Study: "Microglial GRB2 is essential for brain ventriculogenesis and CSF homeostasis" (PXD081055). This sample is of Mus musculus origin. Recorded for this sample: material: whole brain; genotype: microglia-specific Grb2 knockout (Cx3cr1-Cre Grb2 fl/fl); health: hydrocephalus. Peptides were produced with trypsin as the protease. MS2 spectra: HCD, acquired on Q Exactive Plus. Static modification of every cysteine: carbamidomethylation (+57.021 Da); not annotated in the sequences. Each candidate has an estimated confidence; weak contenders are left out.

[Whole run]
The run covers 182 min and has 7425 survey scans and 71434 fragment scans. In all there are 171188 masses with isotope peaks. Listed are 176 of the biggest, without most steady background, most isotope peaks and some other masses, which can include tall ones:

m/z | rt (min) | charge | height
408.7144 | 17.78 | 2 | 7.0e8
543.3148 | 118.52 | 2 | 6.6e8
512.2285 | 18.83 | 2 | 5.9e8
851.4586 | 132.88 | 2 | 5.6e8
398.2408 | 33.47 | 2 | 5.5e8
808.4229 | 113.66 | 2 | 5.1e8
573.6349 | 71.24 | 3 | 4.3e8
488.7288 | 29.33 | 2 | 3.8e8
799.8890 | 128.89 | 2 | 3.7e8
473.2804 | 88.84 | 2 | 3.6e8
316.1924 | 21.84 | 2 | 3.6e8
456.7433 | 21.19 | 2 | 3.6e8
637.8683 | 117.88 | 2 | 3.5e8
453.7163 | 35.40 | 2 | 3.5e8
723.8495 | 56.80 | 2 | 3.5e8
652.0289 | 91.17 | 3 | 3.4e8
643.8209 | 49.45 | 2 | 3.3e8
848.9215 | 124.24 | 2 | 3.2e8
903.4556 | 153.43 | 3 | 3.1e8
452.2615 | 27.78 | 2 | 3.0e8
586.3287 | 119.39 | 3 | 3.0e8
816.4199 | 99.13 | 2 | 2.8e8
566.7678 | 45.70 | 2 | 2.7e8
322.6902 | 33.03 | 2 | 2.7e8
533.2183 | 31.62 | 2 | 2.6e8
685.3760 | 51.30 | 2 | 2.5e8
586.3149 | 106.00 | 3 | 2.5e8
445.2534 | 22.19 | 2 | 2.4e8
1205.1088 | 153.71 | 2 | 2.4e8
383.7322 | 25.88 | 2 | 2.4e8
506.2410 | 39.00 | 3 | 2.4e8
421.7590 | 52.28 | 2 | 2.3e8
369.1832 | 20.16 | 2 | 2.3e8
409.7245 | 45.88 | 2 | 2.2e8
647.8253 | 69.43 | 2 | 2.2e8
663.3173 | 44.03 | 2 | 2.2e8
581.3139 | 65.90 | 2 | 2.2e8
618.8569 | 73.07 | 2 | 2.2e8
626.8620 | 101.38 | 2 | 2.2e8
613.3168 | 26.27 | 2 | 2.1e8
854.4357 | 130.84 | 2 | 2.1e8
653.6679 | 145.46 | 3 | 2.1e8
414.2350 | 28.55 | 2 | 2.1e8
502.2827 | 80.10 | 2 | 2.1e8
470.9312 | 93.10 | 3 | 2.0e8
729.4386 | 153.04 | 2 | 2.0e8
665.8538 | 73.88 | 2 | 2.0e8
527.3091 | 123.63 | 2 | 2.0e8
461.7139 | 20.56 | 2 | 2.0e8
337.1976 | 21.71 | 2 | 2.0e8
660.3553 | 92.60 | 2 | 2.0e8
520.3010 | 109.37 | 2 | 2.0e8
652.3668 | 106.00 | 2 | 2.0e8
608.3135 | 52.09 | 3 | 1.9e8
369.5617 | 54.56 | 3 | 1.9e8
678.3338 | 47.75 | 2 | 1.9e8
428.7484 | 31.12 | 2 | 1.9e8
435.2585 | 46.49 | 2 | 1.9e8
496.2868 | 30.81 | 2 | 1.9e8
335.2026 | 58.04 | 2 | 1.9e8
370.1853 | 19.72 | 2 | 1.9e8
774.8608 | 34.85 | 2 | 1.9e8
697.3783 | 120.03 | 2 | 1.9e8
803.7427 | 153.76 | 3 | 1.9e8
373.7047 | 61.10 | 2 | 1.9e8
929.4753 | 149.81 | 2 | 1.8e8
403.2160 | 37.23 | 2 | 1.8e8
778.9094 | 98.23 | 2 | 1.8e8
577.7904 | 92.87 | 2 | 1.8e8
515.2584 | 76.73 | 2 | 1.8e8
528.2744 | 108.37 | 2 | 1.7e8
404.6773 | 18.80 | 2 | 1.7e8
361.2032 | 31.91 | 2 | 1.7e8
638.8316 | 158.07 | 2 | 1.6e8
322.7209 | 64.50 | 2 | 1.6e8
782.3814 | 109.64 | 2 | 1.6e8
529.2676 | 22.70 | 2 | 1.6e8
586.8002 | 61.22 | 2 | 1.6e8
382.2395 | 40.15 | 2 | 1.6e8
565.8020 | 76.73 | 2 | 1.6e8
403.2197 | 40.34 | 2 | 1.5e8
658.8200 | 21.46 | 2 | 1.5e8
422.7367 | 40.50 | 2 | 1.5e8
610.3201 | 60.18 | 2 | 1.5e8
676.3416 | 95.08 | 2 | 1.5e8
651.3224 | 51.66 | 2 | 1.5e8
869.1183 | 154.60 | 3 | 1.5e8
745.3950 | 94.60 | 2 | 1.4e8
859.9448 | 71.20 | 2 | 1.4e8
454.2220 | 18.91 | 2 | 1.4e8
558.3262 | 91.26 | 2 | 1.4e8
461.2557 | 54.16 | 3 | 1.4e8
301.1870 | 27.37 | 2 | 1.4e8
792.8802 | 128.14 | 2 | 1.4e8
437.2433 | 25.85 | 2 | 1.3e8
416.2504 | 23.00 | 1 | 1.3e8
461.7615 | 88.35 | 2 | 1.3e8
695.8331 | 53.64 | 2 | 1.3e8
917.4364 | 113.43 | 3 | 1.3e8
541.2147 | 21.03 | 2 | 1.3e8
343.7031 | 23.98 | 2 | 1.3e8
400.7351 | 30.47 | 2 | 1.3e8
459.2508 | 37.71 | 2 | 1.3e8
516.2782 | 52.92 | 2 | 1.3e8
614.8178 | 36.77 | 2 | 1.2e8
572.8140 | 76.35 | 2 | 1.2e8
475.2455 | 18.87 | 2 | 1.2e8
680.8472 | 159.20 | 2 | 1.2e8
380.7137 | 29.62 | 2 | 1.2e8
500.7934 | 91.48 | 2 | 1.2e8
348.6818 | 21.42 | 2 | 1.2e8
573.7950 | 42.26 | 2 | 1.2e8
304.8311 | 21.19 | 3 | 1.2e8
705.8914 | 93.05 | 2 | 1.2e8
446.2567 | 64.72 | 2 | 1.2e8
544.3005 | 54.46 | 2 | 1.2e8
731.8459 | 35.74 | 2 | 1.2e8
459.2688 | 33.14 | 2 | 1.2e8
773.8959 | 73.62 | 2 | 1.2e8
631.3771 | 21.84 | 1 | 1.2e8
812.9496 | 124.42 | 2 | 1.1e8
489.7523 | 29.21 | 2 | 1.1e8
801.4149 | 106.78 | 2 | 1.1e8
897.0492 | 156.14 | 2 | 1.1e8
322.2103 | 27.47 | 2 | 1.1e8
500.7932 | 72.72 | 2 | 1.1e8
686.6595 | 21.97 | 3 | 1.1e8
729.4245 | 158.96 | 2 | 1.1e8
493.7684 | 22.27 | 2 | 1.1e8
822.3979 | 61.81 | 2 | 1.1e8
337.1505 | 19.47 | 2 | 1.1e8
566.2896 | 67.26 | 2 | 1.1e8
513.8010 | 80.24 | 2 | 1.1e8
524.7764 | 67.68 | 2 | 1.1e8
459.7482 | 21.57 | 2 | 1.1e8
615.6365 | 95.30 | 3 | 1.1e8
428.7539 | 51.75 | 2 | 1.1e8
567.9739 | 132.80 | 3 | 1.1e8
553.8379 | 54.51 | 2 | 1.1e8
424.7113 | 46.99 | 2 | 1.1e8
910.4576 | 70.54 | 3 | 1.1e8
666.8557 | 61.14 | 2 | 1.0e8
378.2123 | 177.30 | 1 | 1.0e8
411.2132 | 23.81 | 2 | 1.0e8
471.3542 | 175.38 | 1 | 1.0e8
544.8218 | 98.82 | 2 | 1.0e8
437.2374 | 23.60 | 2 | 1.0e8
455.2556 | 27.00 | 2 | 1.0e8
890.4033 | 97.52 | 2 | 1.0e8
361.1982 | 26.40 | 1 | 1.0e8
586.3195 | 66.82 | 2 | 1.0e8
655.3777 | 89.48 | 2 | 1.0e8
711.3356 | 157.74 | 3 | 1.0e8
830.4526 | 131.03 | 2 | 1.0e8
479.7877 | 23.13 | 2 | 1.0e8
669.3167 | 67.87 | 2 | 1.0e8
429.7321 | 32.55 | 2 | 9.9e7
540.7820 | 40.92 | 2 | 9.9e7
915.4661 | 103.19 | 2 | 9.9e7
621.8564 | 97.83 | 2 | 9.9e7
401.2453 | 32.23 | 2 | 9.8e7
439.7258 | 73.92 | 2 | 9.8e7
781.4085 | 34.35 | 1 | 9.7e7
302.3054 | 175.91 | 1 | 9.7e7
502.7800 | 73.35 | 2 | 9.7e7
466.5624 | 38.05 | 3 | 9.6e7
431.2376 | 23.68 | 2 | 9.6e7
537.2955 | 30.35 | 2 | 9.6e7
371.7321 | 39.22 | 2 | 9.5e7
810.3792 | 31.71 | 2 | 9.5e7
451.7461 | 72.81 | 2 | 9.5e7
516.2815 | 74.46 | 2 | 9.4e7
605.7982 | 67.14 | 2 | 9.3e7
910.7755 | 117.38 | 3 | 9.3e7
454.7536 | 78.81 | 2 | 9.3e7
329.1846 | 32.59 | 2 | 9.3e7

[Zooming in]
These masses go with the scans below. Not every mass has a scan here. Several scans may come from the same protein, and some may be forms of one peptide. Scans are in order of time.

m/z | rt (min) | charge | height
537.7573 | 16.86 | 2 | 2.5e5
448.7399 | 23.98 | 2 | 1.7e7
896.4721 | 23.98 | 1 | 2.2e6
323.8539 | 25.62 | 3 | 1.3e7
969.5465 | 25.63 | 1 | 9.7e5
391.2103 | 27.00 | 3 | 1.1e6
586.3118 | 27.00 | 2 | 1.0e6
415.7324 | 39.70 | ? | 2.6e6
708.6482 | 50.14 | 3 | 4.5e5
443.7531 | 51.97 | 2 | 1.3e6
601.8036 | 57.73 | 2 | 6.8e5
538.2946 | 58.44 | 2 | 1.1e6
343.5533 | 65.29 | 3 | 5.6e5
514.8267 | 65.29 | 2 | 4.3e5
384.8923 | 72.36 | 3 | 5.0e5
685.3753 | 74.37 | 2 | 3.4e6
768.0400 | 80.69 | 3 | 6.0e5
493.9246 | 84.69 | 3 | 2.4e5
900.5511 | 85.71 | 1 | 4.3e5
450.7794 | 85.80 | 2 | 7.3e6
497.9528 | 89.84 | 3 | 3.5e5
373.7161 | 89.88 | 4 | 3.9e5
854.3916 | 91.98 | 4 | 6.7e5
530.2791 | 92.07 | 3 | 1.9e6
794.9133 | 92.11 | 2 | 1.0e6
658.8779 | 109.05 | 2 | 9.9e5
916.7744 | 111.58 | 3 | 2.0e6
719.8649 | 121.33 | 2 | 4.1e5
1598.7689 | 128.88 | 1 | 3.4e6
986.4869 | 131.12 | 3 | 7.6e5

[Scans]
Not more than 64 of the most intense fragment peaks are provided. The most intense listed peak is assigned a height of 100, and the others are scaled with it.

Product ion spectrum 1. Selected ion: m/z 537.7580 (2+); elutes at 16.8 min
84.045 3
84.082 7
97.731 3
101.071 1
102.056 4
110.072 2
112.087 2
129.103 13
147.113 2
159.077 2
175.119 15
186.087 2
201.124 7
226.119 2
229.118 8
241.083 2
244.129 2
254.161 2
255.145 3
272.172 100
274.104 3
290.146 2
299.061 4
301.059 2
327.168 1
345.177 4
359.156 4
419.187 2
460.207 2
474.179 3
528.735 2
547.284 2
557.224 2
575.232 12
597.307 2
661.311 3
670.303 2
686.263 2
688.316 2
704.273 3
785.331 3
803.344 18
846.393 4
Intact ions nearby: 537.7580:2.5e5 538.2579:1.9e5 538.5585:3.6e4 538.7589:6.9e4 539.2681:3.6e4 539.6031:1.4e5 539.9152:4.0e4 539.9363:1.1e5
Top candidate: VETDKDDPR (very high, 99%)
From: Roundabout homolog 2 (Robo2, Q7TPD3) (or a close relative)
Annotated peaks:
imm(E-H2O): 84.045
imm(K-NH3): 84.082
imm(E): 102.056
imm(R-NH3): 112.087
y1: 175.119
a2: 201.124
b2: 229.118
int. DK: 244.129
y2-H2O: 254.161
y2-NH3: 255.145
y2: 272.172
int. TDK-H2O: 327.168
int. TDK: 345.177
int. DKD: 359.156
int. TDKD: 460.207
b6-H2O: 670.303
b6: 688.316
b7-H2O: 785.331
b7: 803.344
y7: 846.393

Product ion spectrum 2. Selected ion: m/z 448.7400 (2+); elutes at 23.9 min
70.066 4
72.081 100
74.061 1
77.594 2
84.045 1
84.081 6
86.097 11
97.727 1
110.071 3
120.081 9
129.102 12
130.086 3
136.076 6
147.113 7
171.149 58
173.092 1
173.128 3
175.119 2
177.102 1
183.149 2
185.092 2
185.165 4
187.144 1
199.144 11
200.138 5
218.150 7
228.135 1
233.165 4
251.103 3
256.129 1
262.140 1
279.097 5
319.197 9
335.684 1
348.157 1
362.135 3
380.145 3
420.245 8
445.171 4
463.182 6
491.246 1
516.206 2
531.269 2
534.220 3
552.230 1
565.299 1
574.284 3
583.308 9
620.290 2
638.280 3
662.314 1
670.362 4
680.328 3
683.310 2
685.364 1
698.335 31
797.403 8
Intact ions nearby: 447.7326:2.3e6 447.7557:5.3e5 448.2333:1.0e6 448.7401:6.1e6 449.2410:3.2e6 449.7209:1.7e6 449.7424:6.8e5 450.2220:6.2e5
Top candidate: VVDYTTAK (very high, 99%)
From: Ras-related protein Rab-1A (Rab1a, P62821)
Annotated peaks:
imm(V): 72.081
imm(T): 74.061
imm(K-NH3): 84.081
y1-H2O: 129.102
y1-NH3: 130.086
imm(Y): 136.076
y1: 147.113
a2: 171.149
int. TA: 173.092
b2: 199.144
y2-H2O: 200.138
y2: 218.150
int. DY-CO: 251.103
int. DY: 279.097
y3: 319.197
int. DYT-H2O: 362.135
int. DYT: 380.145
y4: 420.245
y5-H2O: 565.299
y5: 583.308
y6-H2O: 680.328
y6: 698.335
y7: 797.403

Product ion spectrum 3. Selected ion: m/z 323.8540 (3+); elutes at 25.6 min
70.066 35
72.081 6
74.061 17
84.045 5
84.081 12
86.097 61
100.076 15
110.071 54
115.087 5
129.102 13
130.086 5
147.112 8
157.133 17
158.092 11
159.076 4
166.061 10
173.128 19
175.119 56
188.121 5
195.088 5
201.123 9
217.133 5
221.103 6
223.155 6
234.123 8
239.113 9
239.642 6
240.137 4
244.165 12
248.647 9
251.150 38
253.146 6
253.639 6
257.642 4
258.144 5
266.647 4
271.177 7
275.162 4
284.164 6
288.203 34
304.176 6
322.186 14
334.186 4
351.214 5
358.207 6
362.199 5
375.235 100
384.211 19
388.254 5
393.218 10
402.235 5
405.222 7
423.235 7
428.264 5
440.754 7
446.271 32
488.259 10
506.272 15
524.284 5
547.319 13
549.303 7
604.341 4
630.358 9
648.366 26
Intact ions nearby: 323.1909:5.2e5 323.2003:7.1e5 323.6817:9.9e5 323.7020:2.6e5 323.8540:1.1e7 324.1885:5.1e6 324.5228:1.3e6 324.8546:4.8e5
Top candidate: ALHTTASLR (very high, 99%)
From: OX-2 membrane glycoprotein (Cd200, O54901)
Annotated peaks:
imm(T): 74.061
imm(L/I): 86.097
imm(H): 110.071
a2: 157.133
y1-NH3: 158.092
int. AS: 159.076
int. SL-CO: 173.128
y1: 175.119
y3++: 188.121
int. SL: 201.123
int. HT-H2O: 221.103
int. LH-CO: 223.155
int. HT: 239.113
int. LH: 251.150
b5-H2O++: 253.639
y2-NH3: 271.177
y2: 288.203
b3-H2O: 304.176
b3: 322.186
y3-NH3: 358.207
y3: 375.235
y7-H2O++: 384.211
y7++: 393.218
b4-H2O: 405.222
b4: 423.235
y4-H2O: 428.264
y8-H2O++: 440.754
y4: 446.271
b5-H2O: 506.272
b5: 524.284
y5: 547.319
y6-H2O: 630.358
y6: 648.366

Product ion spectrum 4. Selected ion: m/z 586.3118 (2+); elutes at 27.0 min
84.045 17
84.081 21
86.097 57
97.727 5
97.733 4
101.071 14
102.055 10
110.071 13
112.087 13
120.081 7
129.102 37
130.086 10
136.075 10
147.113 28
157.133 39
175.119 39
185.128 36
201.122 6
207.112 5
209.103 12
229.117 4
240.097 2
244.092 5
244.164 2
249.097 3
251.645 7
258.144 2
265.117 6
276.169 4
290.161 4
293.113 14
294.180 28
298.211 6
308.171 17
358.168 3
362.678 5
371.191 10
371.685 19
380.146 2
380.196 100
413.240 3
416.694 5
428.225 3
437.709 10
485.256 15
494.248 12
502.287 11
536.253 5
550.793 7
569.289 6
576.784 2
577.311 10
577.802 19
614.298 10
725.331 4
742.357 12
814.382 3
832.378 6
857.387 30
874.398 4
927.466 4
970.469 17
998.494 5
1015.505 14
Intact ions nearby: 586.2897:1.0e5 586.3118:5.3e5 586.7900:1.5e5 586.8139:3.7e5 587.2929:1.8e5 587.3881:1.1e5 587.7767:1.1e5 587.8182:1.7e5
Top candidate: ALLDQEGNRR (very high, 99%)
From: RAS guanyl-releasing protein 2 (Rasgrp2, Q9QUG9)
Annotated peaks:
imm(E-H2O): 84.045
imm(L/I): 86.097
imm(Q): 101.071
imm(E): 102.055
imm(R-NH3): 112.087
a2: 157.133
y1: 175.119
b2: 185.128
int. LD-CO: 201.122
int. LD: 229.117
int. DQ: 244.092
b3: 298.211
y6-H2O++: 371.191
y6-NH3++: 371.685
y6++: 380.196
b4: 413.240
y7++: 437.709
y4-NH3: 485.256
y8++: 494.248
y4: 502.287
y9++: 550.793
precursor-H2O++: 577.311
precursor-NH3++: 577.802
y5-NH3: 614.298
y6-NH3: 742.357
y7-NH3: 857.387
y8-NH3: 970.469

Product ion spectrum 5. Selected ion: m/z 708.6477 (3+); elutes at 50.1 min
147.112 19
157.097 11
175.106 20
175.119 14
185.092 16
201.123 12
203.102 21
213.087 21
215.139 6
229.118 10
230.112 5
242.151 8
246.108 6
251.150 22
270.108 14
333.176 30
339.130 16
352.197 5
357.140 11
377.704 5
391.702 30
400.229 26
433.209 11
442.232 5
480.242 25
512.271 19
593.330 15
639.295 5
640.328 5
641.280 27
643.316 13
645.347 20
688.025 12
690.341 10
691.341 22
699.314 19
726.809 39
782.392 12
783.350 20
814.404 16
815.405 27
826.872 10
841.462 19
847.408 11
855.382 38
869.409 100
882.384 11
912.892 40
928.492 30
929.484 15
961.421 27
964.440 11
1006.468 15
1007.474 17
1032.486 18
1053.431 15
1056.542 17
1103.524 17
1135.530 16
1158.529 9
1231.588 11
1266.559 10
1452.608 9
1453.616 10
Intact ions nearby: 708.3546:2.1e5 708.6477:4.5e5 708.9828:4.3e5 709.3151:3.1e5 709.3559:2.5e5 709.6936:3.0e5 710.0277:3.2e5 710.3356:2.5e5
Top candidate: TTPDGSIGEMEHPENEPAGR (very high, 99%)
From: a variant or close relative of Protocadherin 1 (Pcdh1, F7BJK1)
Annotated peaks:
a2: 175.106
y1: 175.119
b2-H2O: 185.092
b2: 203.102
int. PDG: 270.108
int. PDGS: 357.140
y4: 400.229
y18+++: 641.280
y6: 643.316
y13++: 726.809
y14++: 783.350
y15++: 826.872
y16++: 855.382
y8: 869.409
y17++: 912.892
y18++: 961.421
y9: 1006.468
y9 isotope: 1007.474
y10: 1135.530
y11: 1266.559
y13: 1452.608
y13 isotope: 1453.616

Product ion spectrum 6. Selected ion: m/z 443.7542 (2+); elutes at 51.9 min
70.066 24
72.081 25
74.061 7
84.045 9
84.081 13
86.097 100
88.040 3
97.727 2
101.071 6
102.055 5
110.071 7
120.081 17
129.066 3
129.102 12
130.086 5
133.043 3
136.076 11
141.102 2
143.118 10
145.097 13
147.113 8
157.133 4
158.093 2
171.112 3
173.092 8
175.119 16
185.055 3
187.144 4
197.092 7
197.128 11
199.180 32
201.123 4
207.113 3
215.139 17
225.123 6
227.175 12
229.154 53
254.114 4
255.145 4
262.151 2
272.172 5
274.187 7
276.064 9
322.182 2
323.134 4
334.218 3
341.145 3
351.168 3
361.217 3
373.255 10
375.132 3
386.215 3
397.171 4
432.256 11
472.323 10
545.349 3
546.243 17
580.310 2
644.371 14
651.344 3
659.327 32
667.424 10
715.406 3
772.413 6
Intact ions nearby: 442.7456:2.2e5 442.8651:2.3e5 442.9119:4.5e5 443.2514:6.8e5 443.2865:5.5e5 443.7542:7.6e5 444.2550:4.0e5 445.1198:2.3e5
Top candidate: ELGDVVVR (high, 95%)
From: Roundabout homolog 2 (Robo2, Q7TPD3)
Annotated peaks:
imm(V): 72.081
imm(E-H2O): 84.045
imm(L/I): 86.097
imm(D): 88.040
a1: 102.055
y1-NH3: 158.093
y1: 175.119
a2: 215.139
b2-H2O: 225.123
y2: 274.187
y3: 373.255
b4-H2O: 397.171
y4: 472.323
y6: 644.371
Apparently also in the isolation window: LLLCNPR [z=2] - b2 227.175, y2 272.172, y3 386.215, y4 546.243, y5 659.327, y6 772.413

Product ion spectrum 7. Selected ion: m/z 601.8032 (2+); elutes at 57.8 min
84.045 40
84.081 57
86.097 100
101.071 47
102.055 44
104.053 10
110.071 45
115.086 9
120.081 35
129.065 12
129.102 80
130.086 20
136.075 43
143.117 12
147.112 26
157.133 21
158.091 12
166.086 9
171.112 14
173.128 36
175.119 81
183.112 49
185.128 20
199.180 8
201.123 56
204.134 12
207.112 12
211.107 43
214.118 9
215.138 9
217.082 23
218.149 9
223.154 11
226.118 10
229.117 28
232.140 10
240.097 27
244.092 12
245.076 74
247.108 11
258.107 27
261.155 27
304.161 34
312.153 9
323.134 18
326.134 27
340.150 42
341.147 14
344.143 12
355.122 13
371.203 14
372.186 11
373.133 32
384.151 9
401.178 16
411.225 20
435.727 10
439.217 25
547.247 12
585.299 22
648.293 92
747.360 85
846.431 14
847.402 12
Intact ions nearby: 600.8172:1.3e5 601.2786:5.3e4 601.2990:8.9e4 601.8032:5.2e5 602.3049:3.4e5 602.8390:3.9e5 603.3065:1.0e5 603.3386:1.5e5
Top candidate: QVEVVTQDER (very high, 99%)
From: OX-2 membrane glycoprotein (Cd200, O54901)
Annotated peaks:
imm(E-H2O): 84.045
a1: 101.071
imm(E): 102.055
y1-NH3: 158.091
y1: 175.119
b2-NH3: 211.107
y2: 304.161
b3-NH3: 340.150
int. QDE-H2O: 355.122
int. QDE: 373.133
y3-H2O: 401.178
b4-NH3: 439.217
y4: 547.247
y5: 648.293
y6: 747.360
y7: 846.431

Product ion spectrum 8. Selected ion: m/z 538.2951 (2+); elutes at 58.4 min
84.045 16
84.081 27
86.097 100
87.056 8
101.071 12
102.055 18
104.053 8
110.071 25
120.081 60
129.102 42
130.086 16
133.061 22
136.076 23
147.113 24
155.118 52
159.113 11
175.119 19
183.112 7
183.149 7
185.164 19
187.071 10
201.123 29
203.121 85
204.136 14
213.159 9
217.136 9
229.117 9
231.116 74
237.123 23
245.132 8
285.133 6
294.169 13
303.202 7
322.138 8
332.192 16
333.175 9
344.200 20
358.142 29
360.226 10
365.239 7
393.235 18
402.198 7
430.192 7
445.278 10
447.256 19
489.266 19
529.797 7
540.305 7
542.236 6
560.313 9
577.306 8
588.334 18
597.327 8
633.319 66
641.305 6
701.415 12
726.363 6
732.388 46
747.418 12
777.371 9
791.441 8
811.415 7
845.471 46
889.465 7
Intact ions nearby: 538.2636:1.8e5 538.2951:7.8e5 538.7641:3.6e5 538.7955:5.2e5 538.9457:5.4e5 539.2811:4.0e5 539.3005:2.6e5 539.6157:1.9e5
Top candidate: VMLVGESGVGK (high, 95%)
From: GTP-binding protein REM 2 (Rem2, Q8VEL9)
Annotated peaks:
imm(E-H2O): 84.045
imm(K-NH3): 84.081
imm(L/I): 86.097
imm(E): 102.055
imm(M): 104.053
y1-H2O: 129.102
y1-NH3: 130.086
y1: 147.113
int. LV-CO: 185.164
int. GE: 187.071
a2: 203.121
y2: 204.136
int. LV: 213.159
int. ML-CO: 217.136
b2: 231.116
int. ML: 245.132
y3: 303.202
b3: 344.200
y4: 360.226
y5: 447.256
y7: 633.319
y8: 732.388
y9: 845.471

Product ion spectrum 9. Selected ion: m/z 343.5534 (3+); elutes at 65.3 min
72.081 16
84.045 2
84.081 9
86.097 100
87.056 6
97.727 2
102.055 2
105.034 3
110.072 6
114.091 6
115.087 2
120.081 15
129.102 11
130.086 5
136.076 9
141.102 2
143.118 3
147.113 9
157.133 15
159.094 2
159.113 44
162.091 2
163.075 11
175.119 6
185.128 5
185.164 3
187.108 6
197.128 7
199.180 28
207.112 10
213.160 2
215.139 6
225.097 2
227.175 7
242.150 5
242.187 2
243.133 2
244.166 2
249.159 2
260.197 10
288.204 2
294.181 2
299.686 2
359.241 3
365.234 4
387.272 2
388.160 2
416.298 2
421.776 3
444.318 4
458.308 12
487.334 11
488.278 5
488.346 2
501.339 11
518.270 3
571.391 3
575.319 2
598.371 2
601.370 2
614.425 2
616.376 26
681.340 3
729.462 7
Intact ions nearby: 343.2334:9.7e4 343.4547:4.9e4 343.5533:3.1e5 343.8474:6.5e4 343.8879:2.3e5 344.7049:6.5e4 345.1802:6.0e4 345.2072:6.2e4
Top candidate: SVLLEAIRK (high, 95%)
From: Actin-binding protein WASF1 (Wasf1, Q8R5H6)
Annotated peaks:
imm(V): 72.081
imm(E-H2O): 84.045
imm(K-NH3): 84.081
imm(L/I): 86.097
imm(E): 102.055
y1-H2O: 129.102
y1-NH3: 130.086
y1: 147.113
int. AI-CO: 157.133
a2: 159.113
int. AI: 185.128
int. VL-CO: 185.164
b2: 187.108
int. LL-CO: 199.180
int. VL: 213.160
int. LE-CO: 215.139
int. LL: 227.175
int. LE: 243.133
y5-H2O++: 299.686
y6++: 365.234
y3: 416.298
y7++: 421.776
y4: 487.334
y5-H2O: 598.371
y5: 616.376
y6: 729.462

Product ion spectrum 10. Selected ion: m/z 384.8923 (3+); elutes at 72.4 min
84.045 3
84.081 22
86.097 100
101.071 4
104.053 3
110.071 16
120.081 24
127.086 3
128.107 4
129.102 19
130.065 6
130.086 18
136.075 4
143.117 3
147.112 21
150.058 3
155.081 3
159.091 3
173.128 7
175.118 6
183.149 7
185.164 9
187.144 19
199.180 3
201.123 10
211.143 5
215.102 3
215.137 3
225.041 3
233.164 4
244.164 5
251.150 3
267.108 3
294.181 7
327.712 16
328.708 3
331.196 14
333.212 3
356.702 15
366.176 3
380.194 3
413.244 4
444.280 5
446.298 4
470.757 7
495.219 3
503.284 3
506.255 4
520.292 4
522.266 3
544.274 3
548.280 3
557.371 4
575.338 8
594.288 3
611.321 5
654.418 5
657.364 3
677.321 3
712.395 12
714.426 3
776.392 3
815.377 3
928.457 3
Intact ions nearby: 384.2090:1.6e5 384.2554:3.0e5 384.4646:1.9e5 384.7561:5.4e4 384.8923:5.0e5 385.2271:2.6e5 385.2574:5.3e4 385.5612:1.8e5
Top candidate: IVDIHELSVK (very high, 99%)
From: Son of sevenless homolog 1 (Sos1, Q62245)
Annotated peaks:
imm(E-H2O): 84.045
imm(K-NH3): 84.081
imm(L/I): 86.097
imm(H): 110.071
y1-H2O: 129.102
y1-NH3: 130.086
y1: 147.112
int. LS-CO: 173.128
a2: 185.164
int. LS: 201.123
int. VD: 215.102
y4-NH3++: 215.137
int. IH: 251.150
int. HE: 267.108
y3: 333.212
y6++: 356.702
int. DIH: 366.176
int. IHE: 380.194
y7++: 413.244
y4: 446.298
y8++: 470.757
int. DIHE: 495.219
y9++: 520.292
y5: 575.338
y6: 712.395

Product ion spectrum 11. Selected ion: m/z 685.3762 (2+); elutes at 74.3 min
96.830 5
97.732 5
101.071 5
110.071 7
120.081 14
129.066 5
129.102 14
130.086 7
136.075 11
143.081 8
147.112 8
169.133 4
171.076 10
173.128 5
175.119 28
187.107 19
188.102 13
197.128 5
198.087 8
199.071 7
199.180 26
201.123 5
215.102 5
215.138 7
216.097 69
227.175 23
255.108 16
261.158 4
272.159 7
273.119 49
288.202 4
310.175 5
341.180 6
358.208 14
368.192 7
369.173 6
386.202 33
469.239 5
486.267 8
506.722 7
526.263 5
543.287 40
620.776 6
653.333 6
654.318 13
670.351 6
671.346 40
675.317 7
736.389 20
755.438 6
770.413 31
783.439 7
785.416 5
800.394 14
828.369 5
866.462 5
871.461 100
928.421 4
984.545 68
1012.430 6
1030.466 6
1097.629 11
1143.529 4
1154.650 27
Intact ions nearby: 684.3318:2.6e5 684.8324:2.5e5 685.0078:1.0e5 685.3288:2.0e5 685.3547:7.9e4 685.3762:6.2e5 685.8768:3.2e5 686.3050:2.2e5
Top candidate: NTGLITVQGPVDR (very high, 99%)
From: Protocadherin 1 (Pcdh1, F7BJK1)
Annotated peaks:
imm(Q): 101.071
int. PV-CO: 169.133
int. TV-CO: 173.128
y1: 175.119
int. VD-CO: 187.107
a2: 188.102
int. PV: 197.128
b2-H2O: 198.087
b2-NH3: 199.071
int. LI-CO: 199.180
int. TV: 201.123
int. VD: 215.102
int. IT: 215.138
b2: 216.097
int. LI: 227.175
b3-H2O: 255.108
int. TGL: 272.159
b3: 273.119
a4: 358.208
b4-H2O: 368.192
b4-NH3: 369.173
b4: 386.202
y4-NH3: 469.239
y4: 486.267
y5-NH3: 526.263
y5: 543.287
y6-H2O: 653.333
y6-NH3: 654.318
y6: 671.346
y7: 770.413
y8: 871.461
y9: 984.545
y10: 1097.629
y11: 1154.650

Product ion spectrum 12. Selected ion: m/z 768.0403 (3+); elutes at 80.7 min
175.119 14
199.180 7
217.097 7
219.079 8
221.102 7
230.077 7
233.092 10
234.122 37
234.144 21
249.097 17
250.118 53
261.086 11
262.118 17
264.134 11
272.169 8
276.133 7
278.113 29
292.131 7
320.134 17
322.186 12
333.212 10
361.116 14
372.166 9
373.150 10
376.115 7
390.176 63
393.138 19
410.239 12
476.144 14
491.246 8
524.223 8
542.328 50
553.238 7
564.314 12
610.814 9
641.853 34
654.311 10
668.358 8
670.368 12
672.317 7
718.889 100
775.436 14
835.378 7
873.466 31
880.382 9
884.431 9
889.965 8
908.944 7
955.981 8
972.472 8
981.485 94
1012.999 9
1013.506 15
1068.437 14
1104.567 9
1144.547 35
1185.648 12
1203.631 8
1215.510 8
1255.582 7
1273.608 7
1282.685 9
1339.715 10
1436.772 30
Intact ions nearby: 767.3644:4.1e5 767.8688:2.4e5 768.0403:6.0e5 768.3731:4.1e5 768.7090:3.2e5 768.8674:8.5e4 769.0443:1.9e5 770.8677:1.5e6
Top candidate: NYDMNDLPGPPSKPQVTDVSK (very high, 99%)
From: Roundabout homolog 2 (Robo2, Q7TPD3)
Annotated peaks:
y2: 234.144
a2: 250.118
b2-NH3: 261.086
b2: 278.113
y3: 333.212
int. DMN: 361.116
b3-NH3: 376.115
b3: 393.138
int. PPSK: 410.239
int. DMND: 476.144
int. PGPPSK: 564.314
y12++: 641.853
y13++: 670.368
y14++: 718.889
y15++: 775.436
y8: 873.466
y17++: 889.965
y19++: 1012.999
y19++ isotope: 1013.506
y11: 1185.648
y13: 1339.715
y14: 1436.772

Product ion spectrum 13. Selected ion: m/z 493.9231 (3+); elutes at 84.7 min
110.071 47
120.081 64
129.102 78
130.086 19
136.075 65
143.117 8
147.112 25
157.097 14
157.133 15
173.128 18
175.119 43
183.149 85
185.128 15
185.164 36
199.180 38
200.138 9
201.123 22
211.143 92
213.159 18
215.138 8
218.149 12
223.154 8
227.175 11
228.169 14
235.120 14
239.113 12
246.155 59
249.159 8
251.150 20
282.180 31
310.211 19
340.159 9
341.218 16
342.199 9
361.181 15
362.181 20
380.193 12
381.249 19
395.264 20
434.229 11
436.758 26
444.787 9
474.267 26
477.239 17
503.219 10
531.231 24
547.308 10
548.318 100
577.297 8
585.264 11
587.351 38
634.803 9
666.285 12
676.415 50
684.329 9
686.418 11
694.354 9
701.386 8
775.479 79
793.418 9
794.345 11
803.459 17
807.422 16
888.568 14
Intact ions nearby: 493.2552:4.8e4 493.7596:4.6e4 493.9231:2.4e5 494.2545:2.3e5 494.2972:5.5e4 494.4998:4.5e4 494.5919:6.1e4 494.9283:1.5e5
Top candidate: THTYYQVLIDAR (very high, 99%)
From: Polymerase delta-interacting protein 2 (Poldip2, Q91VA6)
Annotated peaks:
imm(H): 110.071
imm(Y): 136.075
y1: 175.119
b2: 239.113
y2: 246.155
b3: 340.159
int. QVL: 341.218
int. LID: 342.199
y3: 361.181
y4: 474.267
b4: 503.219
y5: 587.351
b5: 666.285
y6: 686.418
b6: 794.345

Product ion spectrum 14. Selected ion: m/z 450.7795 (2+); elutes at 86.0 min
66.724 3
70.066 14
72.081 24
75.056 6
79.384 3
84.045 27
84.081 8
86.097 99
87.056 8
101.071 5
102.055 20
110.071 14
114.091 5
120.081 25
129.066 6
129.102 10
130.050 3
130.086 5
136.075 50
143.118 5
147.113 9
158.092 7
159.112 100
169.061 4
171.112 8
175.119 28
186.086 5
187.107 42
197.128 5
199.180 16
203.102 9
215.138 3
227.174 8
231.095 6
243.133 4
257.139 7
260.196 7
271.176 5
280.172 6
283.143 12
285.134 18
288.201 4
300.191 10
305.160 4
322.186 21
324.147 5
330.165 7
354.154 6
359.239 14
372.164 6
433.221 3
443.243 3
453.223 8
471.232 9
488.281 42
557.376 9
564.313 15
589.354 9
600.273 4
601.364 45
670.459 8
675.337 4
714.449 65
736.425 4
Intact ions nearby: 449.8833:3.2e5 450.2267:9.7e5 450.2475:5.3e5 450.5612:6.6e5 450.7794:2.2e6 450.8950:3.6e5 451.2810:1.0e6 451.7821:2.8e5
Against scan 9, the neutral mass is about 128.09 Da lighter. Recurring here: that scan's b2. Moved by the same mass: that scan's y3 to 288.201 (y2 here), y4 to 359.239 (y3 here), y5 to 488.281 (y4 here), y6 to 601.364 (y5 here).
Top candidate: SVLLEAIR (very high, 99%)
From: Actin-binding protein WASF1 (Wasf1, Q8R5H6)
Annotated peaks:
imm(V): 72.081
imm(E-H2O): 84.045
imm(L/I): 86.097
imm(E): 102.055
y1-NH3: 158.092
a2: 159.112
y1: 175.119
b2: 187.107
int. LL-CO: 199.180
int. LE-CO: 215.138
int. LL: 227.174
int. LE: 243.133
y2-NH3: 271.176
y2: 288.201
b3: 300.191
y3: 359.239
y4: 488.281
y5: 601.364
y6: 714.449
Apparently also in the isolation window: HFSVEGQLEFR [z=3] - b2 285.134, y2 322.186, b3 372.164, b4 471.232, y4 564.313, b5 600.273

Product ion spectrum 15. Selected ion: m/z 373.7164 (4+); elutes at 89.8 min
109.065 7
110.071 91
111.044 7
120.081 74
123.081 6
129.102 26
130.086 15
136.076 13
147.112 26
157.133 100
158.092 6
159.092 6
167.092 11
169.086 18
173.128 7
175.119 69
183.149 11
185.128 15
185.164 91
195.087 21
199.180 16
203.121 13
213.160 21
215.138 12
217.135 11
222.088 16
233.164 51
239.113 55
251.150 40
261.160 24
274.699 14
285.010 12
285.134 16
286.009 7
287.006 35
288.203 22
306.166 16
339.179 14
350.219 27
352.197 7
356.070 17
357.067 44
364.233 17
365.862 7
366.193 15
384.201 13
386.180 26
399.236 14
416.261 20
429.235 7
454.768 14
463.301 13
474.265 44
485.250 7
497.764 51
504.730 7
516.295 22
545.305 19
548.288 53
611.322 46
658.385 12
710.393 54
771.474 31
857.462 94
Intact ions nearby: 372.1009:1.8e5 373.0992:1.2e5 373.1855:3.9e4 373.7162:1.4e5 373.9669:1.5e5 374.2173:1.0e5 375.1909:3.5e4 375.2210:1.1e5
Top candidate: ALVITHFVHVAER (very high, 99%)
From: RAS guanyl-releasing protein 2 (Rasgrp2, Q9QUG9)
Annotated peaks:
imm(H): 110.071
imm(F): 120.081
a2: 157.133
y1-NH3: 158.092
y1: 175.119
b2: 185.128
int. LV-CO: 185.164
int. LV: 213.160
int. IT: 215.138
int. TH: 239.113
int. HF: 285.134
y5++: 306.166
int. ITH: 352.197
y9+++: 365.862
int. HFV: 384.201
int. THF: 386.180
y7++: 429.235
y4: 474.265
int. THFV: 485.250
y8++: 497.764
y9++: 548.288
y5: 611.322
y6: 710.393
y7: 857.462

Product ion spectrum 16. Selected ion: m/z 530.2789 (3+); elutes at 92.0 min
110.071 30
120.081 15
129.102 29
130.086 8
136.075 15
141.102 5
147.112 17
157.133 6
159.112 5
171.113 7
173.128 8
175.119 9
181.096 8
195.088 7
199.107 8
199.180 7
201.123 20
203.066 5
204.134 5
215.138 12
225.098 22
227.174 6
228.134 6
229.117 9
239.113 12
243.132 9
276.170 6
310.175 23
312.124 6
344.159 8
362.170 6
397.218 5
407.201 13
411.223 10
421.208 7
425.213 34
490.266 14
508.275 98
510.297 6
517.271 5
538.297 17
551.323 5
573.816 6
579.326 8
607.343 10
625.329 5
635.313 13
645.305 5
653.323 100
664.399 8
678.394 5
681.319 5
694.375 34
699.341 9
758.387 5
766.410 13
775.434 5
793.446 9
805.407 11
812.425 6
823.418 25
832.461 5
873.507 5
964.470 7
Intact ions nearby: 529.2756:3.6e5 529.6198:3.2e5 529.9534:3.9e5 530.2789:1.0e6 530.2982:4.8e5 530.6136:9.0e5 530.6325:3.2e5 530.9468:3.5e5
Top candidate: HSSLIDIESVPTYK (very high, 99%)
From: RAS guanyl-releasing protein 2 (Rasgrp2, Q9QUG9)
Annotated peaks:
imm(H): 110.071
y1-H2O: 129.102
y1-NH3: 130.086
imm(Y): 136.075
y1: 147.112
int. PT-CO: 171.113
int. SL-CO: 173.128
int. PT-H2O: 181.096
int. PT: 199.107
int. LI-CO: 199.180
int. SL: 201.123
int. IE-CO: 215.138
b2: 225.098
int. LI: 227.174
int. ID: 229.117
int. IE: 243.132
y2: 310.175
int. PTY-H2O: 344.159
int. PTY: 362.170
a4: 397.218
b4-H2O: 407.201
y3: 411.223
b4: 425.213
y4-H2O: 490.266
y4: 508.275
b5: 538.297
y5: 607.343
a6: 625.329
b6-H2O: 635.313
b6: 653.323
y6: 694.375
b7: 766.410
y7-H2O: 805.407
y7: 823.418
b9-H2O: 964.470

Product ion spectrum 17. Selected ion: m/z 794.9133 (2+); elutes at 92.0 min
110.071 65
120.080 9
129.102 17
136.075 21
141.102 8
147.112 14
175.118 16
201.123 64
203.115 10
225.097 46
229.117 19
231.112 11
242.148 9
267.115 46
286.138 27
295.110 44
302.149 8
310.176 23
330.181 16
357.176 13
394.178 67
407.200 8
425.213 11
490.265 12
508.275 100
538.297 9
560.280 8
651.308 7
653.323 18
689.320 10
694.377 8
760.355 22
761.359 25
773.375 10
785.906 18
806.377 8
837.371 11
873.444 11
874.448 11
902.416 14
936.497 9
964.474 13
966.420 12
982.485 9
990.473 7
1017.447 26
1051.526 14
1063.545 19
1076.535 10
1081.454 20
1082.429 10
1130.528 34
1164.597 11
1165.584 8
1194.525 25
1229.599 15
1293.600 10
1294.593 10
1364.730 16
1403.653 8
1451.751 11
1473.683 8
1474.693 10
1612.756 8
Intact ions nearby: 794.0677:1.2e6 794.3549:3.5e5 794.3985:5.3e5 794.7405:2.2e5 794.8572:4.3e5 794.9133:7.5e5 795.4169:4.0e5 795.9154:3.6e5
Same neutral mass as scan 16, in a different charge state and at about the same time. Shared peaks include scan 16's b2, b4, b5, b6, y1, y2, y4 and y6.
Top candidate: HSSLIDIESVPTYK (very high, 99%)
From: RAS guanyl-releasing protein 2 (Rasgrp2, Q9QUG9)
Annotated peaks:
imm(H): 110.071
y1-H2O: 129.102
imm(Y): 136.075
y1: 147.112
b2: 225.097
y2: 310.176
b4-H2O: 407.200
b4: 425.213
y4-H2O: 490.265
y4: 508.275
b5: 538.297
b6: 653.323
y6: 694.377
precursor-H2O++: 785.906
y8: 936.497
b9-H2O: 964.474
b9: 982.485
y9: 1051.526
b10-H2O: 1063.545
y12: 1364.730
y13: 1451.751

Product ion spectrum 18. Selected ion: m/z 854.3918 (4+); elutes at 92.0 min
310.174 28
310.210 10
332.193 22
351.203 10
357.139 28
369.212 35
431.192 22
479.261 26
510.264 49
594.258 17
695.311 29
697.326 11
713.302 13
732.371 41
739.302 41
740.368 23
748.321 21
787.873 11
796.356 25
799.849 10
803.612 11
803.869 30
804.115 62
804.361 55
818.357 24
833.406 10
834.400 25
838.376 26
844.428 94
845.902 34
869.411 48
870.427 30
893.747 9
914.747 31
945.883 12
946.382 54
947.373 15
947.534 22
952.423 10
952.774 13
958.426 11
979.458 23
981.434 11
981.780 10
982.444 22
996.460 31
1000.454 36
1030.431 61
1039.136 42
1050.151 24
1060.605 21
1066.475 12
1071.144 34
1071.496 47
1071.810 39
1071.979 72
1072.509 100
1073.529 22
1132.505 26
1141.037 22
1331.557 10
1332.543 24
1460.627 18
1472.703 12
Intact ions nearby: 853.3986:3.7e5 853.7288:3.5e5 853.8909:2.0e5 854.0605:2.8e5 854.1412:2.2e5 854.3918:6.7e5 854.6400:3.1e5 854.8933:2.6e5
Top candidate: TTPDGSIGEM[+15.9949]EHPENDLRPLPDVAMTGTCTR via the M+1 peak (low, 45%) / TTPDGSIGEM[+15.9949]EHPEN[+0.9840]DLRPLPDVAMTGTCTR (very low, 30%)
From: Protocadherin 1 (Pcdh1, F7BJK1), if the peptide is right
Annotated peaks, assuming the first:
y5: 594.258
y6: 695.311
y14++: 787.873
y29++++: 803.612
y29++++ isotope: 803.869
y29++++ 2nd isotope: 804.115
y29++++ 3rd isotope: 804.361
y15++: 844.428
y24+++: 914.747
y25+++: 952.423
y26+++: 981.434
y9: 996.460
y27+++: 1000.454
y29+++: 1071.144

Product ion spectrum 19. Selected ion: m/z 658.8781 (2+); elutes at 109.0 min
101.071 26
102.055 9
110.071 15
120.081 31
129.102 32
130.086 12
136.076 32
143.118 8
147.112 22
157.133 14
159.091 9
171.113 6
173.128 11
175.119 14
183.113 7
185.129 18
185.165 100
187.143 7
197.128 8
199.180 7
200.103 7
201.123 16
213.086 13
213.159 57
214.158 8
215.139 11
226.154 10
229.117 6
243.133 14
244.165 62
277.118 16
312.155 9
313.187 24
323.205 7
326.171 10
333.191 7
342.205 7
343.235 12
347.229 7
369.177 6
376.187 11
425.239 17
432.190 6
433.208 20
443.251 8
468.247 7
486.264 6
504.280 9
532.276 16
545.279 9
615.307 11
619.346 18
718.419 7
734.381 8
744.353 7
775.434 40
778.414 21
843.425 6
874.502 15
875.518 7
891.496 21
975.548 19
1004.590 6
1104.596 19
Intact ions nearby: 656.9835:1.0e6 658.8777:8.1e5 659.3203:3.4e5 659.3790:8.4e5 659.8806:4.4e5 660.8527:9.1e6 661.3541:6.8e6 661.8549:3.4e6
Top candidate: VLETVGVFEVPK (very high, 99%)
From: Polymerase delta-interacting protein 2 (Poldip2, Q91VA6)
Annotated peaks:
imm(E): 102.055
imm(F): 120.081
y1-H2O: 129.102
y1-NH3: 130.086
y1: 147.112
int. TV-CO: 173.128
int. TV-H2O: 183.113
a2: 185.165
int. VP: 197.128
int. TV: 201.123
b2: 213.159
int. LE-CO: 215.139
y2-H2O: 226.154
int. EV: 229.117
int. LE: 243.133
y2: 244.165
int. FE: 277.118
int. EVP: 326.171
b3: 342.205
y3: 343.235
int. VFE: 376.187
b4-H2O: 425.239
int. GVFE: 433.208
b4: 443.251
y5: 619.346
y6: 718.419
y7: 775.434
y8: 874.502
y9: 975.548
y10: 1104.596

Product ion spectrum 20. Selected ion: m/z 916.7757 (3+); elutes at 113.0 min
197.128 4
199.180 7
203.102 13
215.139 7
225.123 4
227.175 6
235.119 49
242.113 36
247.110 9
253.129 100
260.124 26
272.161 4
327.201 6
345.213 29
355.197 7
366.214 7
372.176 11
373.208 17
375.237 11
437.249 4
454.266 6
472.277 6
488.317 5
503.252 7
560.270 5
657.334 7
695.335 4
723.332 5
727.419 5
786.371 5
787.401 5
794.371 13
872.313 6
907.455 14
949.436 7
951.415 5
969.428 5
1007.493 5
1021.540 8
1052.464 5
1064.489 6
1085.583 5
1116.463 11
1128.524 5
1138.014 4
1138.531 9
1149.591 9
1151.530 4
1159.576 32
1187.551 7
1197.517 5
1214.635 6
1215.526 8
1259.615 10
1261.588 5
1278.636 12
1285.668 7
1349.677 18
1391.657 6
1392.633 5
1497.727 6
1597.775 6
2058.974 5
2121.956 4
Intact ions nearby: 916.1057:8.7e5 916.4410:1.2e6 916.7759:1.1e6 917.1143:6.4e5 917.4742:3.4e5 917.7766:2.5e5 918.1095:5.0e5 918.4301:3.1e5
Top candidate: ILFQ[+0.9840]DYHSFVTHGCTVDNPVLER (very low, 30%) / ILFQDYHSFVTHGCTVDNPVLER via the M+1 peak (very low, 25%)
From: RAS guanyl-releasing protein 2 (Rasgrp2, Q9QUG9), if the peptide is right
Annotated peaks, assuming the first:
a2: 199.180
b2: 227.175
y6: 727.419
y11: 1259.615
y21++: 1261.588
y13: 1497.727

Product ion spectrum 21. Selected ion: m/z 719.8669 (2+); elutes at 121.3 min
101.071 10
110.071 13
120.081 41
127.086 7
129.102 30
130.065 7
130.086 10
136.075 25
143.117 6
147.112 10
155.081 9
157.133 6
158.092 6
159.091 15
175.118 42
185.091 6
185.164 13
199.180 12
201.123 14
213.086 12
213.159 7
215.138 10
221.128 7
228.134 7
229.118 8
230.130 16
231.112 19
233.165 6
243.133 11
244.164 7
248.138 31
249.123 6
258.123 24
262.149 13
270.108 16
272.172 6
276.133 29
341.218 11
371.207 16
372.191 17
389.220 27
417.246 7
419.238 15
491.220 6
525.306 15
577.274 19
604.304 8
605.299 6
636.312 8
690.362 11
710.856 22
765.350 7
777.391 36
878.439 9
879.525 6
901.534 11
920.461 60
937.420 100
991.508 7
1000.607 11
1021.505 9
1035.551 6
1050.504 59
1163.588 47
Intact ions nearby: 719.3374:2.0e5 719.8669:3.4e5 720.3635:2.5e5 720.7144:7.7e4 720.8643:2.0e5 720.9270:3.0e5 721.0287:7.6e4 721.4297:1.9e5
Top candidate: QFLICSICLER (high, 90%)
From: Tripartite motif-containing protein 2 (Trim2, Q9ESN6)
Annotated peaks:
a1: 101.071
imm(F): 120.081
y1-NH3: 158.092
y1: 175.118
int. SI: 201.123
int. LE-CO: 215.138
int. LE: 243.133
a2: 248.138
b2-H2O: 258.123
b2: 276.133
b3-H2O: 371.207
b3-NH3: 372.191
b3: 389.220
y3: 417.246
y4: 577.274
y5: 690.362
precursor-H2O++: 710.856
y6: 777.391
y7: 937.420
y8: 1050.504
y9: 1163.588
Apparently also in the isolation window: GPDFTPAFADFPR [z=2] - b2 155.081, b3 270.108, y2 272.172, y3 419.238, y5 605.299, y8 920.461, y9 1021.505

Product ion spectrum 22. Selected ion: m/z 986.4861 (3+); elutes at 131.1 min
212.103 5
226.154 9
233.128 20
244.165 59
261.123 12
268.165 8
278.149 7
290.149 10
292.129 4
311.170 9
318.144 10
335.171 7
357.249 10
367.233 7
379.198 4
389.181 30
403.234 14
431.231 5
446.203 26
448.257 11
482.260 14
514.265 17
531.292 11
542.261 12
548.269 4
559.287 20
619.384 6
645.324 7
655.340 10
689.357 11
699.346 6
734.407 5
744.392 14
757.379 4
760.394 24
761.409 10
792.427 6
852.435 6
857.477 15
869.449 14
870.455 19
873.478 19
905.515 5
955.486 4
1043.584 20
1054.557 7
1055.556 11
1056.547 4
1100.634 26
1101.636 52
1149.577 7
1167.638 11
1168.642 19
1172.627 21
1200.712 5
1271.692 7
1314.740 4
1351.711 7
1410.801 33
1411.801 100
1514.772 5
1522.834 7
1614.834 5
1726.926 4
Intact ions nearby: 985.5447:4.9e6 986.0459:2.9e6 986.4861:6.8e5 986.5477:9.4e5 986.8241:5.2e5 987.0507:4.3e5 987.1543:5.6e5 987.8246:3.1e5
Top candidate: ALQDQVSSQSADAQEQVEGLLAENSALR (high, 90%)
From: GRIP1 associated protein 1 (Gripap1, A2AEW8)
Annotated peaks:
b6: 655.340
y6: 689.357
y7: 760.394
y8: 873.478
y10: 1043.584
y11: 1172.627
y12: 1271.692
Apparently also in the isolation window: IGPYQPNVPVGIDYVIPK [z=2] - y2 244.165, b3 268.165, y3 357.249, b4 431.231, b5 559.287, y5 619.384, y6 734.407, b8 869.449, y10 1100.634, y13 1410.801

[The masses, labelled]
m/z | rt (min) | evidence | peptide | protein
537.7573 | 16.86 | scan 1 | VETDKDDPR | Robo2 (or a close relative)
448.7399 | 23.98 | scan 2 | VVDYTTAK | Rab1a
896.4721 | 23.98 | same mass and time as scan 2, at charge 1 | VVDYTTAK | Rab1a
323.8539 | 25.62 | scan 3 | ALHTTASLR | Cd200
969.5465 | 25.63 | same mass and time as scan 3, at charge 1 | ALHTTASLR | Cd200
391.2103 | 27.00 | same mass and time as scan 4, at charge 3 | ALLDQEGNRR | Rasgrp2
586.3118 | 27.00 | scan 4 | ALLDQEGNRR | Rasgrp2
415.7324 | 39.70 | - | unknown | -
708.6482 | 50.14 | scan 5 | TTPDGSIGEMEHPENEPAGR | a variant or close relative of Pcdh1
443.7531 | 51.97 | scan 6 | ELGDVVVR | Robo2
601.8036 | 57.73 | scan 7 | QVEVVTQDER | Cd200
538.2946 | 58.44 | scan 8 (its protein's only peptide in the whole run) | VMLVGESGVGK | Rem2 (rests on one peptide)
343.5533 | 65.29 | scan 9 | SVLLEAIRK | Wasf1
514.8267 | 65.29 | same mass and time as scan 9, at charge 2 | SVLLEAIRK | Wasf1
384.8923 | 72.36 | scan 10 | IVDIHELSVK | Sos1
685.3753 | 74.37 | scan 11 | NTGLITVQGPVDR | Pcdh1
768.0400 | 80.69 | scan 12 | NYDMNDLPGPPSKPQVTDVSK | Robo2
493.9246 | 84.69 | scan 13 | THTYYQVLIDAR | Poldip2
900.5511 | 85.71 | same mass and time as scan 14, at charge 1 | SVLLEAIR | Wasf1
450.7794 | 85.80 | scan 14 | SVLLEAIR | Wasf1
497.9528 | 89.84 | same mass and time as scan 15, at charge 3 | ALVITHFVHVAER | Rasgrp2
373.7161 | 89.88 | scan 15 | ALVITHFVHVAER | Rasgrp2
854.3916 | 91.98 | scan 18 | TTPDGSIGEM[+15.9949]EHPENDLRPLPDVAMTGTCTR via the M+1 peak (only a guess) | Pcdh1, if the peptide is right
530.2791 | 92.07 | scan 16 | HSSLIDIESVPTYK | Rasgrp2
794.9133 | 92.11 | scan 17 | HSSLIDIESVPTYK | Rasgrp2
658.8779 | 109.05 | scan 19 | VLETVGVFEVPK | Poldip2
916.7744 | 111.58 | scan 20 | ILFQ[+0.9840]DYHSFVTHGCTVDNPVLER (only a guess) | Rasgrp2, if the peptide is right
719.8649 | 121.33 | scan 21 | QFLICSICLER | Trim2
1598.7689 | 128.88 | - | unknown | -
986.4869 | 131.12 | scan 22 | ALQDQVSSQSADAQEQVEGLLAENSALR | Gripap1

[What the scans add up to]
- Scans 1, 6 and 12: 3 peptides of Roundabout homolog 2 (Robo2, Q7TPD3). These scans cover residues 71-79, 519-539 and 637-644 of its 1470 residues. 1 of the peptides could also come from a close relative.
- Scans 3 and 7: 2 peptides of OX-2 membrane glycoprotein (Cd200, O54901). These scans cover residues 31-40 and 42-50 of its 278 residues.
- Scans 4, 15, 16 and 17: 3 peptides of RAS guanyl-releasing protein 2 (Rasgrp2, Q9QUG9). These scans cover residues 105-128 and 221-233 of its 608 residues. Scan 20 may belong here too.
- Scans 5 and 11: 2 peptides of Protocadherin 1 (Pcdh1, F7BJK1) or of its close relatives. Scan 18 may belong here too.
- Scans 9 and 14: 2 peptides of Actin-binding protein WASF1 (Wasf1, Q8R5H6). These scans cover residues 499-507 of its 559 residues.
- Scans 13 and 19: 2 peptides of Polymerase delta-interacting protein 2 (Poldip2, Q91VA6). These scans cover residues 61-72 and 130-141 of its 368 residues.